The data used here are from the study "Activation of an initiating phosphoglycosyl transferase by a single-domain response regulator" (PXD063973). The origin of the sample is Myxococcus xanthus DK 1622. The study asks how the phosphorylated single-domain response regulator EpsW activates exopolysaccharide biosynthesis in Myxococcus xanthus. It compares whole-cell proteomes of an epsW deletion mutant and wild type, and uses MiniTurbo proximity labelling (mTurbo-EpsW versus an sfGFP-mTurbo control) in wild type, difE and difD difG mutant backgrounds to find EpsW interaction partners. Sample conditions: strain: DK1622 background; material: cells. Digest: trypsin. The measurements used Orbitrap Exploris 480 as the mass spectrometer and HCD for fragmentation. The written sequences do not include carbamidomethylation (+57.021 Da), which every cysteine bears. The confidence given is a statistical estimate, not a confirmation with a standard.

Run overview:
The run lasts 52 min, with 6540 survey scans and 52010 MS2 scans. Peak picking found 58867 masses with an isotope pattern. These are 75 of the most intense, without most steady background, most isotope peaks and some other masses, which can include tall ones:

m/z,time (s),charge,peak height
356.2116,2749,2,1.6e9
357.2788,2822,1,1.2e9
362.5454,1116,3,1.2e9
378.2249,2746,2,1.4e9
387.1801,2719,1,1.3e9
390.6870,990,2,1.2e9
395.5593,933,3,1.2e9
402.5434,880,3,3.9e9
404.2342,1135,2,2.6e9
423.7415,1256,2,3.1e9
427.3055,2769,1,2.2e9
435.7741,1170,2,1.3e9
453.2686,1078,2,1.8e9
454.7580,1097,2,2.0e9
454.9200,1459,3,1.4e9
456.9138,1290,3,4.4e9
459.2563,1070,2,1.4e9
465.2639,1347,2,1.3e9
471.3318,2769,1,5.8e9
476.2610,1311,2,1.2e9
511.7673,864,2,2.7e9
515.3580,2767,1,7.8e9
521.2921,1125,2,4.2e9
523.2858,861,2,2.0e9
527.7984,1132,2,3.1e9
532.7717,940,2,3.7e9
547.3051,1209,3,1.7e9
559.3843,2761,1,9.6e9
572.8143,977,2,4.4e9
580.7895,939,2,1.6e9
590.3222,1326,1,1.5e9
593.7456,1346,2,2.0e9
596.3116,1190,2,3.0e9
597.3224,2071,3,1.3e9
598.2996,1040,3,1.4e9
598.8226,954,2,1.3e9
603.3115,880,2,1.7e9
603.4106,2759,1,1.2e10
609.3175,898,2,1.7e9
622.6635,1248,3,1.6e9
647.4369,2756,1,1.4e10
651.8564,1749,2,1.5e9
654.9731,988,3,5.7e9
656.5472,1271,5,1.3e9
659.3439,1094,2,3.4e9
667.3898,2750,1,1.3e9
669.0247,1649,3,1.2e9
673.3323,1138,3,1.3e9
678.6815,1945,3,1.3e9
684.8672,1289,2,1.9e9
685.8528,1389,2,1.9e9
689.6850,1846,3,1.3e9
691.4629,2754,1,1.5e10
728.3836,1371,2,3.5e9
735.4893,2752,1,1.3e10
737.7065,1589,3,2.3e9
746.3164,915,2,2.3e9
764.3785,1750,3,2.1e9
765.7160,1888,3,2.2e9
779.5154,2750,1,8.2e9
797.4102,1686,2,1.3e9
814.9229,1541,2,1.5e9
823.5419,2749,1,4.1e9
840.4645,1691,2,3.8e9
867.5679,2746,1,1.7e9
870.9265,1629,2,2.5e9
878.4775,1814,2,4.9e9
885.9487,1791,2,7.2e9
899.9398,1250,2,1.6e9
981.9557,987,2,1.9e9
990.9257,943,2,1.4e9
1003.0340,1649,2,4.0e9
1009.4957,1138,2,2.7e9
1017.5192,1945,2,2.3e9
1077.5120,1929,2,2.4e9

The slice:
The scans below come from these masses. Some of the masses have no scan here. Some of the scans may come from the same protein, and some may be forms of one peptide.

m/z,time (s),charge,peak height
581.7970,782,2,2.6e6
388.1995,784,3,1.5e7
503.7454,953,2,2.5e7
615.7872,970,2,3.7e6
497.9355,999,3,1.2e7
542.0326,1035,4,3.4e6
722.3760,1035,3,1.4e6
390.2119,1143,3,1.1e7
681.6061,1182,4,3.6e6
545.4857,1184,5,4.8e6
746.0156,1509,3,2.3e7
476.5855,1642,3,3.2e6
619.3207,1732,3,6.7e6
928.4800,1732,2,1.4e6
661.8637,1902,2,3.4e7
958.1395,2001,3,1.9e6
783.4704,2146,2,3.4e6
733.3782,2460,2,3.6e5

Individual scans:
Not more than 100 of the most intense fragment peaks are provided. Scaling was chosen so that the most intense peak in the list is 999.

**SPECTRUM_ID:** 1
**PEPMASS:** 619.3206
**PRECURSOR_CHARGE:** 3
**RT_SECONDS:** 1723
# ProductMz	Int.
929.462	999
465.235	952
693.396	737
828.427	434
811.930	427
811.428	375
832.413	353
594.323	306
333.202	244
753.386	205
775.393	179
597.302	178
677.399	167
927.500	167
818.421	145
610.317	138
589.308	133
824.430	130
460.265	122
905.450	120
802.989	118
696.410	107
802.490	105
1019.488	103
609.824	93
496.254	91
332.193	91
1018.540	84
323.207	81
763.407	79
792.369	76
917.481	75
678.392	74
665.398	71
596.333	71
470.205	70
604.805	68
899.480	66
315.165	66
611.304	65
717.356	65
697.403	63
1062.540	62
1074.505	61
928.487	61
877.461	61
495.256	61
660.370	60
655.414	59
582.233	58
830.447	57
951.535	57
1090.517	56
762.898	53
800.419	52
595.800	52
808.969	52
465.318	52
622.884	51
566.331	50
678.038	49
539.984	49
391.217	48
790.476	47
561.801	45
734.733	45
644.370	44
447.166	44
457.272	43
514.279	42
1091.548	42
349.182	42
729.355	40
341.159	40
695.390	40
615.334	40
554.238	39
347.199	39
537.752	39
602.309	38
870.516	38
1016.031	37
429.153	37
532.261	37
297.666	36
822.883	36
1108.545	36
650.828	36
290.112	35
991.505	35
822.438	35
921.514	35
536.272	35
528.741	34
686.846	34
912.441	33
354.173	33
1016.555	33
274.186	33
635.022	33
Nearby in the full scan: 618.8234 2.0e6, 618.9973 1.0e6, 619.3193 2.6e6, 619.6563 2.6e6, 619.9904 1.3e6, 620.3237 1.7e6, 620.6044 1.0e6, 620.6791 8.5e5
Possible peptides: {"AYPPKGDVVPGWEWVR": "99%"}
Ion assignments:
y7+	929.46
y7++	465.24
b8+	828.43
y14++ 13C	811.93
y14++	811.43
y6+	832.41
internal-PPKGDV	594.32
y5+	775.39
b6-NH3+	597.30
b9+	927.50
y4+	589.31
y3+	460.27
internal-PPK	323.21
y13++ 13C	763.41
internal-PGWE	470.21
internal-PPKGD	495.26
y13++	762.90
b7+	729.36
internal-PGW	341.16
y7-NH3+	912.44
y2+	274.19
Probable co-eluting peptide: SIQDKPFTIAGVTFSSR [z=3] - y3+ 349.18, y4+ 496.25, y7+ 753.39, y8+ 824.43

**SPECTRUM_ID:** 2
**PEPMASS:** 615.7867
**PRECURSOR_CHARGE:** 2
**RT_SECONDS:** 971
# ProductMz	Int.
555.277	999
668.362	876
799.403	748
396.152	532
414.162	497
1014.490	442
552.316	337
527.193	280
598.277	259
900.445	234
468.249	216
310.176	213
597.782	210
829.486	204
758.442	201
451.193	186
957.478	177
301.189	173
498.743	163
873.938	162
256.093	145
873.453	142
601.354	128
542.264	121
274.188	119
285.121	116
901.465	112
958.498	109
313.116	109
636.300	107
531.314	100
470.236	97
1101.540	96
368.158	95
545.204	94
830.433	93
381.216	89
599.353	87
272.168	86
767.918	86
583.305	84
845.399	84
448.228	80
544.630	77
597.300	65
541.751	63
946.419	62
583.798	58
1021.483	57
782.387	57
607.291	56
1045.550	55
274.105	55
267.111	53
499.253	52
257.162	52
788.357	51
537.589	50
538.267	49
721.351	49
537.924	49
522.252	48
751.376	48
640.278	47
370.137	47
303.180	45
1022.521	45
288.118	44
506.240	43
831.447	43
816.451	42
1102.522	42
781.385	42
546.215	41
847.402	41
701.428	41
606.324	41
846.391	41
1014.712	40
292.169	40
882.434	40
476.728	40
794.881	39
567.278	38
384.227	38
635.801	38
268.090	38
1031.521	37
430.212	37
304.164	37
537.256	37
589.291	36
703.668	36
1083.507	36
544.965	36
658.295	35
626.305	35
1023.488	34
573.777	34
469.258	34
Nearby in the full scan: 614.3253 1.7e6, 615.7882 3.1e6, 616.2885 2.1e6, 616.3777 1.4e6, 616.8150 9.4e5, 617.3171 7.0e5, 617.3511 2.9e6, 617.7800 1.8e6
Possible peptides: {"ESGGTMISSAYK": "99%"}
Ion assignments:
y5+	555.28
y6+	668.36
y7+	799.40
b5-H2O+	414.16
y10+	1014.49
y8+	900.45
y4+	468.25
y2+	310.18
y9+	957.48
y10-H2O++	498.74
b3-H2O+	256.09
y11-H2O++	542.26
b4-H2O+	313.12
y9-H2O++	470.24
y11+	1101.54
b6-H2O+	545.20
y3+	381.22
y7-NH3+	782.39
b3+	274.11
y7-H2O+	781.39
y8-H2O+	882.43
y5-H2O+	537.26
y11-H2O+	1083.51
b7-H2O+	658.30

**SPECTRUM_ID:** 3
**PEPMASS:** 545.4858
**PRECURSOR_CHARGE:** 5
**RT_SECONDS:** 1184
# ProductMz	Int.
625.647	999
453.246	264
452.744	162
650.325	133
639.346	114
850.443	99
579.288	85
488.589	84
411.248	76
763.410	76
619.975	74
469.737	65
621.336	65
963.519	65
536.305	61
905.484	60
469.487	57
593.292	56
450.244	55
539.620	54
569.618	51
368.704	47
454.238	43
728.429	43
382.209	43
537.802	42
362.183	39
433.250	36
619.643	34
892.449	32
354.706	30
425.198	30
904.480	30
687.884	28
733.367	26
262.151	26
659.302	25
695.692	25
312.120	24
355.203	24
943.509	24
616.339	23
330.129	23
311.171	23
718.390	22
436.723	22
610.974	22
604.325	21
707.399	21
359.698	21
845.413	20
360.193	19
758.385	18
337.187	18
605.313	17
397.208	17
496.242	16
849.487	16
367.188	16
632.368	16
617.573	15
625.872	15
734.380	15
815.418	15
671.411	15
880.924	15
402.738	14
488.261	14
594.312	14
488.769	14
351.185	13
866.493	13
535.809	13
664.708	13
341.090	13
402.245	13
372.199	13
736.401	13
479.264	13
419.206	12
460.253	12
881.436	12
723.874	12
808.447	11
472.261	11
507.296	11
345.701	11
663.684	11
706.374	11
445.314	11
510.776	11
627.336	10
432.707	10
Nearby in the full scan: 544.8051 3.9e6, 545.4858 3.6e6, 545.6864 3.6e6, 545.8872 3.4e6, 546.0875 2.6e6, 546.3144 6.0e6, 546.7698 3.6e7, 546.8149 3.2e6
Possible peptides: {"EKPGINPLPAGADGRPAGYREFGTPR": "90%"}
Ion assignments:
y18+++	625.65
b6+	639.35
b25+++	850.44
y13+++	488.59
b6-H2O+	621.34
y17+++	593.29
y16+++	569.62
b7++	368.70
internal-PGIN	382.21
b11++	537.80
y20+++	695.69
b3+	355.20
b6-H2O++	311.17
b7-H2O+	718.39
b7-H2O++	359.70
b7-NH3++	360.19
b3-H2O+	337.19
b8+	849.49
y17-NH3++	880.92
b7+	736.40
internal-PGINP	479.26
y13-NH3++	723.87
b5-H2O+	507.30

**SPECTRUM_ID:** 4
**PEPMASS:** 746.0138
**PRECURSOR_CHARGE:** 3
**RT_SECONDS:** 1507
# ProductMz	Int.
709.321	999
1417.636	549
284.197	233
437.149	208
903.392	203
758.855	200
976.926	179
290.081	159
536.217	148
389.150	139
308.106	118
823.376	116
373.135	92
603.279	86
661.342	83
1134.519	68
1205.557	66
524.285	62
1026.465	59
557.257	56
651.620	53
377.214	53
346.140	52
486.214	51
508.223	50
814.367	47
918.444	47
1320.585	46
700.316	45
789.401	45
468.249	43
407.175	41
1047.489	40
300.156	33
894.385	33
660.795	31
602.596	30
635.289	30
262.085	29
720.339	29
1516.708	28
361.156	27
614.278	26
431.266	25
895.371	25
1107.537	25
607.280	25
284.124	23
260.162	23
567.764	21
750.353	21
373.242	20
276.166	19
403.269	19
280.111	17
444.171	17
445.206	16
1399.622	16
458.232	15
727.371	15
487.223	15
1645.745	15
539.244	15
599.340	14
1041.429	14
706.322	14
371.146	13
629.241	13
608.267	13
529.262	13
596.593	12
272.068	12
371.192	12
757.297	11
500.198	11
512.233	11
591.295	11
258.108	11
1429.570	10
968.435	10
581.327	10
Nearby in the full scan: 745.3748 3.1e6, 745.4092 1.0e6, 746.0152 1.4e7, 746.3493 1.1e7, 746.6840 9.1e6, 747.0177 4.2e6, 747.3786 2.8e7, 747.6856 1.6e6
Possible peptides: {"AIVFCEVPDASEEQHFTTR": "99%"}
Ion assignments:
y12++	709.32
y12+	1417.64
b3+	284.20
internal-FCE	437.15
y15++	903.39
y13++	758.86
y16++	976.93
internal-CE	290.08
internal-VFCE	536.22
internal-CEV	389.15
internal-FC	308.11
y14++	823.38
y10++	603.28
y5+	661.34
y9+	1134.52
y10+	1205.56
y4+	524.29
y17++	1026.47
y16+++	651.62
y3+	377.21
y14-H2O++	814.37
y7+	918.44
y11+	1320.59
y12-H2O++	700.32
y6+	789.40
internal-VFC	407.18
y8+	1047.49
y15-H2O++	894.39
y11++	660.80
internal-CE-CO	262.09
b6+	720.34
y13+	1516.71
b4+	431.27
internal-PDA	284.12
y9++	567.76
y2+	276.17
a4+	403.27
internal-FC-CO	280.11
y12-H2O+	1399.62
y14+	1645.75
internal-PDASEE	629.24
internal-CE-H2O	272.07
internal-PDASE	500.20
b5+	591.30
internal-EQ	258.11

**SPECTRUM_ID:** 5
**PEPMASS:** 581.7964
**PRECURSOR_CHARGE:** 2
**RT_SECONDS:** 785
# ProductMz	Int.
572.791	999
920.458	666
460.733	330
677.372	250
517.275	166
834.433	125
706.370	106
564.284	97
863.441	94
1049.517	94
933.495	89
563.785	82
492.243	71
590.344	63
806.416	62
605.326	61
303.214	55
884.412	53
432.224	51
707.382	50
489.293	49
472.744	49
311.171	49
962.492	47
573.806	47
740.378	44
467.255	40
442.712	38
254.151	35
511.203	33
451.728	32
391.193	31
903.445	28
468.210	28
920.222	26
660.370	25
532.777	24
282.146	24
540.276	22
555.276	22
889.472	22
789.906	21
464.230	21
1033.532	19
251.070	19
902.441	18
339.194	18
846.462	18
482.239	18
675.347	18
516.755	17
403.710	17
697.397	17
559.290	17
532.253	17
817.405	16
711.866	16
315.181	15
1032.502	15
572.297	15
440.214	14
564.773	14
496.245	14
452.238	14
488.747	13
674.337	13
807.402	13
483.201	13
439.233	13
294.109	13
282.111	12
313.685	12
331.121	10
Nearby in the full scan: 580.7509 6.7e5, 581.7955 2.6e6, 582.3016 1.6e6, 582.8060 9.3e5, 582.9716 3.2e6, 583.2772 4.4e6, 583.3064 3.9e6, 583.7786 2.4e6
Possible peptides: {"ELGGESTWKR": "99%"}
Ion assignments:
p-H2O++	572.79
y8+	920.46
y8++	460.73
y5+	677.37
y9++	517.28
y7+	863.44
y4+	590.34
y6+	806.42
y2+	303.21
y7++	432.22
y3+	489.29
y8-H2O++	451.73
b5-H2O+	468.21
b3-H2O+	282.15
y8-H2O+	902.44
y5++	339.19
y6++	403.71
internal-WK	315.18

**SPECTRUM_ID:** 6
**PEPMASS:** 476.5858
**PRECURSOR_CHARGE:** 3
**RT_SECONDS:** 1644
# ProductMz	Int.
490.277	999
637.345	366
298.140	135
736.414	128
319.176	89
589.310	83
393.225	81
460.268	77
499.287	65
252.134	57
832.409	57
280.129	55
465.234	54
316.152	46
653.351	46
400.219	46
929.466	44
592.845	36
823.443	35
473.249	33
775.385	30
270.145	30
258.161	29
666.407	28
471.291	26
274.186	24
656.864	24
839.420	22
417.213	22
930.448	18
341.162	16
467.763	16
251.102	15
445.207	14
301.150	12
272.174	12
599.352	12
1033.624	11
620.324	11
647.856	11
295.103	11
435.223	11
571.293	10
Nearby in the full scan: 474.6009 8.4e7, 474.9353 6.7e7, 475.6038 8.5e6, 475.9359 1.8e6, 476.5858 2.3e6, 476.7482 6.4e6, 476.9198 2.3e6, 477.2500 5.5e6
Compared with scan 1, this peptide measures about 428.20 Da lighter. The peaks in common include scan 1's y2+, y3+, y4+, y5+, y6+, y7+ and y7++. Moved by the same mass: scan 1's b7+ to 301.15 (b3+ here), b8+ to 400.22 (b4+ here), b9+ to 499.29 (b5+ here).
Possible peptides: {"KGDVVPGWEWVR": "99%"}
Ion assignments:
y4+	589.31
y3+	460.27
b5+	499.29
y6+	832.41
y7++	465.23
b4+	400.22
y7+	929.47
y5+	775.39
a5+	471.29
y2+	274.19
b3+	301.15
y4-H2O+	571.29

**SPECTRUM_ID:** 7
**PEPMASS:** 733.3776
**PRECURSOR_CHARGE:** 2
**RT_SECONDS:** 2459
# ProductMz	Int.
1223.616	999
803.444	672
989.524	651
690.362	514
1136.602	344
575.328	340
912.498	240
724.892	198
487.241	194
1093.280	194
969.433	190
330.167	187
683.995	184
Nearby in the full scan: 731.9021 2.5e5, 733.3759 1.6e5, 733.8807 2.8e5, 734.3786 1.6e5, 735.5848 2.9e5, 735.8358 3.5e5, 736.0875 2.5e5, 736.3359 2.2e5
Possible peptides: {"IESFWLDTWLR": "99%"}
Ion assignments:
y9+	1223.62
y6+	803.44
y7+	989.52
y5+	690.36
y8+	1136.60
y4+	575.33
b3+	330.17

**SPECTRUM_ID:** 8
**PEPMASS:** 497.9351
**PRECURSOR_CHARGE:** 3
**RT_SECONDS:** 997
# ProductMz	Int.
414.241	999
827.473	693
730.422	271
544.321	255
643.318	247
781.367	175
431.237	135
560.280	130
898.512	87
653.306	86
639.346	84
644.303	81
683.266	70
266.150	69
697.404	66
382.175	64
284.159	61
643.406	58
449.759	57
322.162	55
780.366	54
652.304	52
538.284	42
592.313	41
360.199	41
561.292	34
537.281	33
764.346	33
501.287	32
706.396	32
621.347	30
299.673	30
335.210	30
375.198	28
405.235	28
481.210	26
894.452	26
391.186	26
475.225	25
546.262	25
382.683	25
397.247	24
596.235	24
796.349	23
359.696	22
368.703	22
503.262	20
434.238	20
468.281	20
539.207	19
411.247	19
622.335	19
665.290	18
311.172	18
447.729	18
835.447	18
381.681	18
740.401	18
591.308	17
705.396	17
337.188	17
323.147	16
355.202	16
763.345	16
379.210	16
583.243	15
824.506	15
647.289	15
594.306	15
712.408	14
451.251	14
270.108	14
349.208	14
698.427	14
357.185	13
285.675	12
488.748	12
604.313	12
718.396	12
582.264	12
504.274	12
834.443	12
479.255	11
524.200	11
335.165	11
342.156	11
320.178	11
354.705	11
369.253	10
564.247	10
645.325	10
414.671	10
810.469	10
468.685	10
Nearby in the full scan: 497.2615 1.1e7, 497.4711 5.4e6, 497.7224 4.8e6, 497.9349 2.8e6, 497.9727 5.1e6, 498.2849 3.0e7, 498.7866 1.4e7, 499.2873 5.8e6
Compared with scan 3, this peptide measures about 1231.61 Da lighter. The peaks in common include scan 3's b3+, b6+ and b7++.
Possible peptides: {"EKPGINPLPAGADGR": "50%", "none of these": "50%"}
Ion assignments:
y7+	643.32
b6+	639.35
y7++	322.16
y5+	475.23
y6+	546.26
b7-H2O++	359.70
b7++	368.70
b6-H2O++	311.17
y9-H2O+	835.45
b3-H2O+	337.19
b3+	355.20
b7-H2O+	718.40
b6++	320.18

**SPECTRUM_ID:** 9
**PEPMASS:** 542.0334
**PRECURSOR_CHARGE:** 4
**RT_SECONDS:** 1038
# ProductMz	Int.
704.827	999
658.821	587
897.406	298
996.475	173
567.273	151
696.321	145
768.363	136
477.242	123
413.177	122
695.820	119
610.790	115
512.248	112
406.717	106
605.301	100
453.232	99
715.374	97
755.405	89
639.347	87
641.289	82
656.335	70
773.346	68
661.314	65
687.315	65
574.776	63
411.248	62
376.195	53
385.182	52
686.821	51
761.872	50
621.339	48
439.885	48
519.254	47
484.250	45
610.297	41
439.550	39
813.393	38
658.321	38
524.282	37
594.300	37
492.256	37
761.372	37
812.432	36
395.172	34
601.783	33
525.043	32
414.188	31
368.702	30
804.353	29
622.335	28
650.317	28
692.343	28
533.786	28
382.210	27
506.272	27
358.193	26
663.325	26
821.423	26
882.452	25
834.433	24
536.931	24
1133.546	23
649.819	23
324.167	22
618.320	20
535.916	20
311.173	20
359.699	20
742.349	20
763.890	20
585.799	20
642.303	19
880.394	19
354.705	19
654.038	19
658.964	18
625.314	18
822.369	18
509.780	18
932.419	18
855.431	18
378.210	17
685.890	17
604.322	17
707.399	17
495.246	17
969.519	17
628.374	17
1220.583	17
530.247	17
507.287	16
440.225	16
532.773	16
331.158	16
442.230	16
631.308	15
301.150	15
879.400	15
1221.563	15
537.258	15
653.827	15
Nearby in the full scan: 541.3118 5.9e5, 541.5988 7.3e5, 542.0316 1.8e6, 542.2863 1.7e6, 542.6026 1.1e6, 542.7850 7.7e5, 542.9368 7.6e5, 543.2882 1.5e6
Compared with scan 3, the neutral mass is about 558.29 Da lighter. Recurring here: that scan's b6+ and b7++. Moved by the same mass, divided by the ion's charge: scan 3's y18+++ to 439.55 (y13+++ here).
Possible peptides: {"EKPGINPLPAGADGRPAGYRE": "99%"}
Ion assignments:
y13++	658.82
y14+++	477.24
y8++	453.23
y14++	715.37
b6+	639.35
y11++	574.78
b6-H2O+	621.34
y13+++ 13C	439.89
y12++	610.30
y13+++	439.55
b16+++	524.28
b17-H2O++	812.43
y12-NH3++	601.78
b7++	368.70
y13-NH3++	650.32
y6+	692.34
internal-PGIN	382.21
y13-H2O++	649.82
b6-H2O++	311.17
b7-H2O++	359.70
y15++	763.89
y18+++	604.32
b5-H2O+	507.29
y10-H2O++	537.26

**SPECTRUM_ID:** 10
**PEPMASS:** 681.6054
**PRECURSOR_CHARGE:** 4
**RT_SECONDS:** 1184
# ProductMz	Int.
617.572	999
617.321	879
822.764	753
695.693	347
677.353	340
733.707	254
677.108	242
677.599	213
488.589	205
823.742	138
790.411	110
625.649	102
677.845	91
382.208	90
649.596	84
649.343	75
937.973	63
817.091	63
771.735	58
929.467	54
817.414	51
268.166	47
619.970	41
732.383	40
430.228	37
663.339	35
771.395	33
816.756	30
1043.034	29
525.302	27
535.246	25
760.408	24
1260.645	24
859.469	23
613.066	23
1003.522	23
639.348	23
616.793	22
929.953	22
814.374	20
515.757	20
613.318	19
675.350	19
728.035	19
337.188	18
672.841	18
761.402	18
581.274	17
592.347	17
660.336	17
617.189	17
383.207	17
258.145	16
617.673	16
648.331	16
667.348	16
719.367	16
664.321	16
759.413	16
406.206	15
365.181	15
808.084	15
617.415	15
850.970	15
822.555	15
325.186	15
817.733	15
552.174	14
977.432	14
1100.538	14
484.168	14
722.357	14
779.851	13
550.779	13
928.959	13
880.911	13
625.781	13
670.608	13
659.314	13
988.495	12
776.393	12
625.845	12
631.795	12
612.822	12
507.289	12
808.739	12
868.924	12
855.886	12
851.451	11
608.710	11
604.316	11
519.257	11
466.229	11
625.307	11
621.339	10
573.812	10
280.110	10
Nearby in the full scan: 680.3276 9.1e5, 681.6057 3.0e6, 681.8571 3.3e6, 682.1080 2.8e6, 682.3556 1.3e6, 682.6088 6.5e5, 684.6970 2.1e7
The same neutral mass as scan 3, at another charge and at about the same time. The peaks in common include scan 3's b6+, y13+++, y18+++ and y20+++.
Possible peptides: {"EKPGINPLPAGADGRPAGYREFGTPR": "90%"}
Ion assignments:
y24++++ 13C	617.57
y24++++	617.32
y24+++	822.76
y20+++	695.69
p-NH3++++	677.35
y21+++	733.71
p-H2O++++	677.11
p-NH3++++ 13C	677.60
y13+++	488.59
y23+++	790.41
y18+++	625.65
p-NH3++++ 13C2	677.85
internal-PGIN	382.21
y25++++ 13C	649.60
y25++++	649.34
y18++	937.97
y22+++ 13C	771.74
y18-NH3++	929.47
internal-PGI	268.17
y13++	732.38
y19+++	663.34
y22+++	771.40
y20++	1043.03
b5+	525.30
b13+	1260.65
b6+	639.35
b3-H2O+	337.19
internal-PGINPL	592.35
b2+	258.15
b7-NH3+	719.37
internal-INP	325.19
y18-H2O++	928.96
b5-H2O+	507.29
b6-H2O+	621.34

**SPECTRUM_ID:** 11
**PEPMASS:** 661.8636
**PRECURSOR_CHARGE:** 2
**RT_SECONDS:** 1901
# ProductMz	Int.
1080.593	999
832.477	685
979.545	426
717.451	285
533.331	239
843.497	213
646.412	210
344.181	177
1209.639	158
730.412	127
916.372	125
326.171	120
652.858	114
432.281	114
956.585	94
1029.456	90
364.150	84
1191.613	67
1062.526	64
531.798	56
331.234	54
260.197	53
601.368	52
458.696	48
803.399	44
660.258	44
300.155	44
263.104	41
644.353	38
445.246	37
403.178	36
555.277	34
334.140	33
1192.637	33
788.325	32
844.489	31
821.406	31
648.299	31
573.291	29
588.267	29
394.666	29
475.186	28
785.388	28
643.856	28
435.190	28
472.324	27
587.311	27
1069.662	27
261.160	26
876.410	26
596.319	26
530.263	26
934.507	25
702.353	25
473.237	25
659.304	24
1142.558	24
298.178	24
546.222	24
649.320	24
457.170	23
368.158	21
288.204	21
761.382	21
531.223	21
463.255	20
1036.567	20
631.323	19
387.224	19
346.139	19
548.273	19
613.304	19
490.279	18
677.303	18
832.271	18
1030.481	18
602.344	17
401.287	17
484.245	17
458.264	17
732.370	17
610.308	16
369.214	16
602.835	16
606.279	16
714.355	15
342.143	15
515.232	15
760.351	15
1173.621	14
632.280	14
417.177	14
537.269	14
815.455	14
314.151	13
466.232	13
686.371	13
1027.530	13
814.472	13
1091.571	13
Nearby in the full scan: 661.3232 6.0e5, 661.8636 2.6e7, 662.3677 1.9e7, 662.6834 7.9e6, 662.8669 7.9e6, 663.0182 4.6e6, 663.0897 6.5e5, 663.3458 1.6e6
Possible peptides: {"LETFDALTTALK": "99%"}
Ion assignments:
y10+	1080.59
y8+	832.48
y9+	979.55
y7+	717.45
y5+	533.33
y6+	646.41
b3+	344.18
y11+	1209.64
b3-H2O+	326.17
p-H2O++	652.86
y4+	432.28
internal-TFD	364.15
y10-H2O++	531.80
y3+	331.23
y2+	260.20
internal-DAL	300.16
internal-FD	263.10
internal-FDA	334.14
b5-H2O+	588.27
internal-TFDA	435.19
y11-H2O++	596.32
b4-H2O+	473.24
b6-H2O+	659.30
internal-ALTT	387.22
internal-TFD-H2O	346.14
y9++	490.28
b5+	606.28
y8-NH3+	815.46
y8-H2O+	814.47
Probable co-eluting peptide: THEYEQQLIIEEAILR [z=3] - y2+ 288.20, b3+ 368.16, y3+ 401.29, y4+ 472.32, b4+ 531.22, y5+ 601.37, b5+ 660.26, y6+ 730.41, b6+ 788.33, y7+ 843.50, y9+ 1069.66

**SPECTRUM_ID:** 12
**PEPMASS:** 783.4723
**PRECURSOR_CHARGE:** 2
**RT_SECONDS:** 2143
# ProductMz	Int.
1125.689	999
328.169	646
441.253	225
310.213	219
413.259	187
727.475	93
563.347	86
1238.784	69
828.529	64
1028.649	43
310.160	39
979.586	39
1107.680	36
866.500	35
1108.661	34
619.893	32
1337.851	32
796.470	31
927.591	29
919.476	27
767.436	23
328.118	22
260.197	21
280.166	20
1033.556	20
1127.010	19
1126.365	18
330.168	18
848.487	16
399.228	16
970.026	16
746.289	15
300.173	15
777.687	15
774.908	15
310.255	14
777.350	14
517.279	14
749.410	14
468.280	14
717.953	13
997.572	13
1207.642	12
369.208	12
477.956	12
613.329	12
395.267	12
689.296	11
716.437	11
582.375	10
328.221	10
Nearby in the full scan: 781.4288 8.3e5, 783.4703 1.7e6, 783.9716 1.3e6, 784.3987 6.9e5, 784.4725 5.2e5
Possible peptides: {"MPVIPTVTPTGLVLK": "99%"}
Ion assignments:
y11+	1125.69
b3+	328.17
b4+	441.25
internal-PVI	310.21
a4+	413.26
y7+	727.48
y11++	563.35
y12+	1238.78
y8+	828.53
y10+	1028.65
b3-H2O+	310.16
y11-H2O+	1107.68
y11-NH3+	1108.66
y12++	619.89
y13+	1337.85
y9+	927.59
y2+	260.20
internal-PTVT	399.23
a3+	300.17
internal-PTGLV	468.28
y14++	717.95

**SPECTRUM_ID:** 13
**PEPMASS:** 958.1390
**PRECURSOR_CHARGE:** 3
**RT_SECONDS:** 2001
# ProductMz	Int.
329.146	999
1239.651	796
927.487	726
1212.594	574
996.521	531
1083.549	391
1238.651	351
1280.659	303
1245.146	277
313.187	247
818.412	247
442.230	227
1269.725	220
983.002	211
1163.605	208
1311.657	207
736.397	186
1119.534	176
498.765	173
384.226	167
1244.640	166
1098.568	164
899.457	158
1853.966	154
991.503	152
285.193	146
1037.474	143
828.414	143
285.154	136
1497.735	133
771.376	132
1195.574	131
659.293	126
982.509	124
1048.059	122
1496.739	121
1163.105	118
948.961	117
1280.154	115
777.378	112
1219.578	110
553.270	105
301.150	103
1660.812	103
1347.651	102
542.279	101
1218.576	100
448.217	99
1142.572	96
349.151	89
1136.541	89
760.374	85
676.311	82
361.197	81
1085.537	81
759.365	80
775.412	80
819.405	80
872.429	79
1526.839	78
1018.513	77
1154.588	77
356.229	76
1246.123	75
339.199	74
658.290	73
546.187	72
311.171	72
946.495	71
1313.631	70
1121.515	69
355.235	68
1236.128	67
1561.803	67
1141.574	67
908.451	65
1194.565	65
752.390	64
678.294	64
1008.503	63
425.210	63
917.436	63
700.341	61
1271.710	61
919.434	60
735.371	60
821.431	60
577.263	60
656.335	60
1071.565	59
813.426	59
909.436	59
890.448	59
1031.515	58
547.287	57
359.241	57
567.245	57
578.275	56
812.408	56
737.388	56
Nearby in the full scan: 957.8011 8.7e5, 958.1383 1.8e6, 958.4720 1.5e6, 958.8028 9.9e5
Possible peptides: {"NDVLPNVNQFAYGQVESPYGSGQFIK isolated at M+1": "90%"}
Ion assignments:
b3+	329.15
b11+	1212.59
y9+	996.52
y10+	1083.55
b4+	442.23
y12+	1311.66
y7+	736.40
y9++	498.77
y8+	899.46
internal-GQV	285.15
y14+ 13C	1497.74
b11-NH3+	1195.57
y14+	1496.74
internal-PNVNQ	553.27
a3+	301.15
y10++	542.28
internal-YGQV	448.22
b10+ 13C	1142.57
internal-YGQ	349.15
internal-PNV	311.17
b10+	1141.57
y11-H2O+	1194.57
b7+	752.39
b4-NH3+	425.21
internal-PNVNQF	700.34
b7-NH3+	735.37
y12++	656.34

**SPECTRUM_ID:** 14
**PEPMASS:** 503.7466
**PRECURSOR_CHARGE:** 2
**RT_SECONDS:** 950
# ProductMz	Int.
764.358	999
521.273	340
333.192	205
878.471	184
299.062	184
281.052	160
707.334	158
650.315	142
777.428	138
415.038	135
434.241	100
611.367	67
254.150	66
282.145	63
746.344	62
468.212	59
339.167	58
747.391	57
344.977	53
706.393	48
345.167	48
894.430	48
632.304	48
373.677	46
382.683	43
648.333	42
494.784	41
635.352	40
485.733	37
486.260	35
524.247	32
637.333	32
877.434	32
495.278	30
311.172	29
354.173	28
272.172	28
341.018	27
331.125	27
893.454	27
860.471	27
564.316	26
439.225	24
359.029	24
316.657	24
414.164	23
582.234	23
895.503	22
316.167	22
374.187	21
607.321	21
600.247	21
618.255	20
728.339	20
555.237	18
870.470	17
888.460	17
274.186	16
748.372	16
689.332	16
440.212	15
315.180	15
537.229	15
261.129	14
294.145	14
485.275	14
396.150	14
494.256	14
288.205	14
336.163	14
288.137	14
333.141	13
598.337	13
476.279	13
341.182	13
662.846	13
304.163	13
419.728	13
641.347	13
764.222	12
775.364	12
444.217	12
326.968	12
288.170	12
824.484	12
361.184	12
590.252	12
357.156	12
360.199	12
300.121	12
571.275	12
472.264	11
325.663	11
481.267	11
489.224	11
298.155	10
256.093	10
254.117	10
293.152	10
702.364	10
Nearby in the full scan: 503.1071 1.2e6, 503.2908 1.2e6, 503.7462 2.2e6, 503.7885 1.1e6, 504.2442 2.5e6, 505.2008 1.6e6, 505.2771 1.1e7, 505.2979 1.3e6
Relative to scan 5, this peptide measures about 156.10 Da lighter. Shifted by that mass, divided by the ion's charge: that scan's y3+ to 333.19 (y2+ here), y4+ to 434.24 (y3+ here), y5+ to 521.27 (y4+ here), y6+ to 650.32 (y5+ here), y6++ to 325.66 (y5++ here).
Possible peptides: {"ELGGESTWK": "99%"}
Ion assignments:
y7+	764.36
y4+	521.27
y2+	333.19
y6+	707.33
y5+	650.32
y3+	434.24
b3-H2O+	282.15
y7-H2O+	746.34
b5-H2O+	468.21
b4-H2O+	339.17
y6-H2O++	345.17
y5-H2O+	632.30
y7-H2O++	373.68
y7++	382.68
y6++	354.17
internal-GGES	331.13
y8++	439.23
y5-H2O++	316.66
y2-NH3+	316.17
b6-H2O+	555.24
y6-H2O+	689.33
y2-H2O+	315.18
internal-TW	288.14
y5++	325.66

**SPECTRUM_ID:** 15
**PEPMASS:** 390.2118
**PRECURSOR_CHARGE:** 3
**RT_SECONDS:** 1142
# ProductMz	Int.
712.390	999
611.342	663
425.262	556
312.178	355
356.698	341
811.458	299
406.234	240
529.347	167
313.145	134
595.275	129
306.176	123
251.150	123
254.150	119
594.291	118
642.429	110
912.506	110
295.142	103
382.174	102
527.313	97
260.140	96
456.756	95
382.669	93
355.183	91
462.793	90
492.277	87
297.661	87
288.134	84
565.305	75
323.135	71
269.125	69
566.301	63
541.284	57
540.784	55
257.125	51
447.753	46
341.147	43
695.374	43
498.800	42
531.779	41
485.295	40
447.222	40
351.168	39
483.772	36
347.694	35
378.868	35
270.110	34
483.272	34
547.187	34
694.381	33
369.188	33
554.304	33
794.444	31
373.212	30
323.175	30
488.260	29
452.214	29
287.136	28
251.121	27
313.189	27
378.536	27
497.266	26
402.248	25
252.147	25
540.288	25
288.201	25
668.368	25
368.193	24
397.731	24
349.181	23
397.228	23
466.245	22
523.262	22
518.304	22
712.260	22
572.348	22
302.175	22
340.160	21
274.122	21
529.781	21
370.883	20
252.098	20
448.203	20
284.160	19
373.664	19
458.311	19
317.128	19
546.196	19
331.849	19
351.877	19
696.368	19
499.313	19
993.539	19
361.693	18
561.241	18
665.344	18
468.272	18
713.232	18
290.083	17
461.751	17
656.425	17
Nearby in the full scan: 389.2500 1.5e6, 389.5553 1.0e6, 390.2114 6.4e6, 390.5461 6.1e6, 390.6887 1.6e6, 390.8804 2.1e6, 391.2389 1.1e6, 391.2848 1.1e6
Possible peptides: {"ANATVTWLHR": "99%"}
Ion assignments:
y5+	712.39
y4+	611.34
y3+	425.26
y2+	312.18
y5++	356.70
y6+	811.46
y6++	406.23
y4++	306.18
internal-LH	251.15
y7+	912.51
internal-TW-CO	260.14
y7++	456.76
y8++	492.28
y4-NH3++	297.66
internal-TW	288.13
internal-NAT-H2O	269.13
y9-NH3++ 13C	541.28
y9-NH3++	540.78
b3+	257.13
y7-H2O++	447.75
b4-NH3+	341.15
y8-H2O++ 13C	483.77
y5-H2O++	347.69
y8-H2O++	483.27
y5-H2O+	694.38
internal-NAT	287.14
y6-H2O++	397.23
b4-H2O+	340.16

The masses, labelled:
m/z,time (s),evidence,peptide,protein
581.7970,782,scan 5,ELGGESTWKR,2Fe-2S iron-sulfur cluster binding domain-containing protein (A0A7Y4ILJ2)
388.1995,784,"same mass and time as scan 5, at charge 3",ELGGESTWKR,2Fe-2S iron-sulfur cluster binding domain-containing protein (A0A7Y4ILJ2)
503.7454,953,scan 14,ELGGESTWK,2Fe-2S iron-sulfur cluster binding domain-containing protein (A0A7Y4ILJ2)
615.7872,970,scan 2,ESGGTMISSAYK,Stress response protein (Q1D059)
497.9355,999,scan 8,EKPGINPLPAGADGR (uncertain),"2Fe-2S iron-sulfur cluster binding domain-containing protein (A0A7Y4ILJ2), if the peptide is right"
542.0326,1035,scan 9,EKPGINPLPAGADGRPAGYRE,2Fe-2S iron-sulfur cluster binding domain-containing protein (A0A7Y4ILJ2)
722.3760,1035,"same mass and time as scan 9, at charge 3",EKPGINPLPAGADGRPAGYRE,2Fe-2S iron-sulfur cluster binding domain-containing protein (A0A7Y4ILJ2)
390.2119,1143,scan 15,ANATVTWLHR,Iron-chelator utilization protein (Q1D697)
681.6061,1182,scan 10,EKPGINPLPAGADGRPAGYREFGTPR,2Fe-2S iron-sulfur cluster binding domain-containing protein (A0A7Y4ILJ2)
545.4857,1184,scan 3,EKPGINPLPAGADGRPAGYREFGTPR,2Fe-2S iron-sulfur cluster binding domain-containing protein (A0A7Y4ILJ2)
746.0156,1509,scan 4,AIVFCEVPDASEEQHFTTR,Iron-chelator utilization protein (Q1D697)
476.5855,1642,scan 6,KGDVVPGWEWVR,2Fe-2S iron-sulfur cluster binding domain-containing protein (A0A7Y4ILJ2)
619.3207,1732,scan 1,AYPPKGDVVPGWEWVR,2Fe-2S iron-sulfur cluster binding domain-containing protein (A0A7Y4ILJ2)
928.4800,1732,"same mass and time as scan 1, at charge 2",AYPPKGDVVPGWEWVR,2Fe-2S iron-sulfur cluster binding domain-containing protein (A0A7Y4ILJ2)
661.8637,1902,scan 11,LETFDALTTALK,2Fe-2S iron-sulfur cluster binding domain-containing protein (A0A7Y4ILJ2)
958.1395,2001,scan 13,NDVLPNVNQFAYGQVESPYGSGQFIK isolated at M+1,Stress response protein (Q1D059)
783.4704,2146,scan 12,MPVIPTVTPTGLVLK,Iron-chelator utilization protein (Q1D697)
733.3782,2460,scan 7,IESFWLDTWLR,Stress response protein (Q1D059)

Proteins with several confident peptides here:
- Scans 1, 3, 5, 6, 9, 10, 11 and 14: 7 peptides of 2Fe-2S iron-sulfur cluster binding domain-containing protein (HNV28_23970, A0A7Y4ILJ2). These scans cover residues 454-465, 539-554, 559-568 and 597-622 of its 626 residues. Scan 8 may belong here too.
- Scans 2, 7 and 13: 3 peptides of Stress response protein (MXAN_5827, Q1D059). These scans cover residues 216-226, 256-267 and 309-334 of its 369 residues.
- Scans 4, 12 and 15: 3 peptides of Iron-chelator utilization protein (MXAN_3639, Q1D697). These scans cover residues 66-80 and 171-199 of its 271 residues.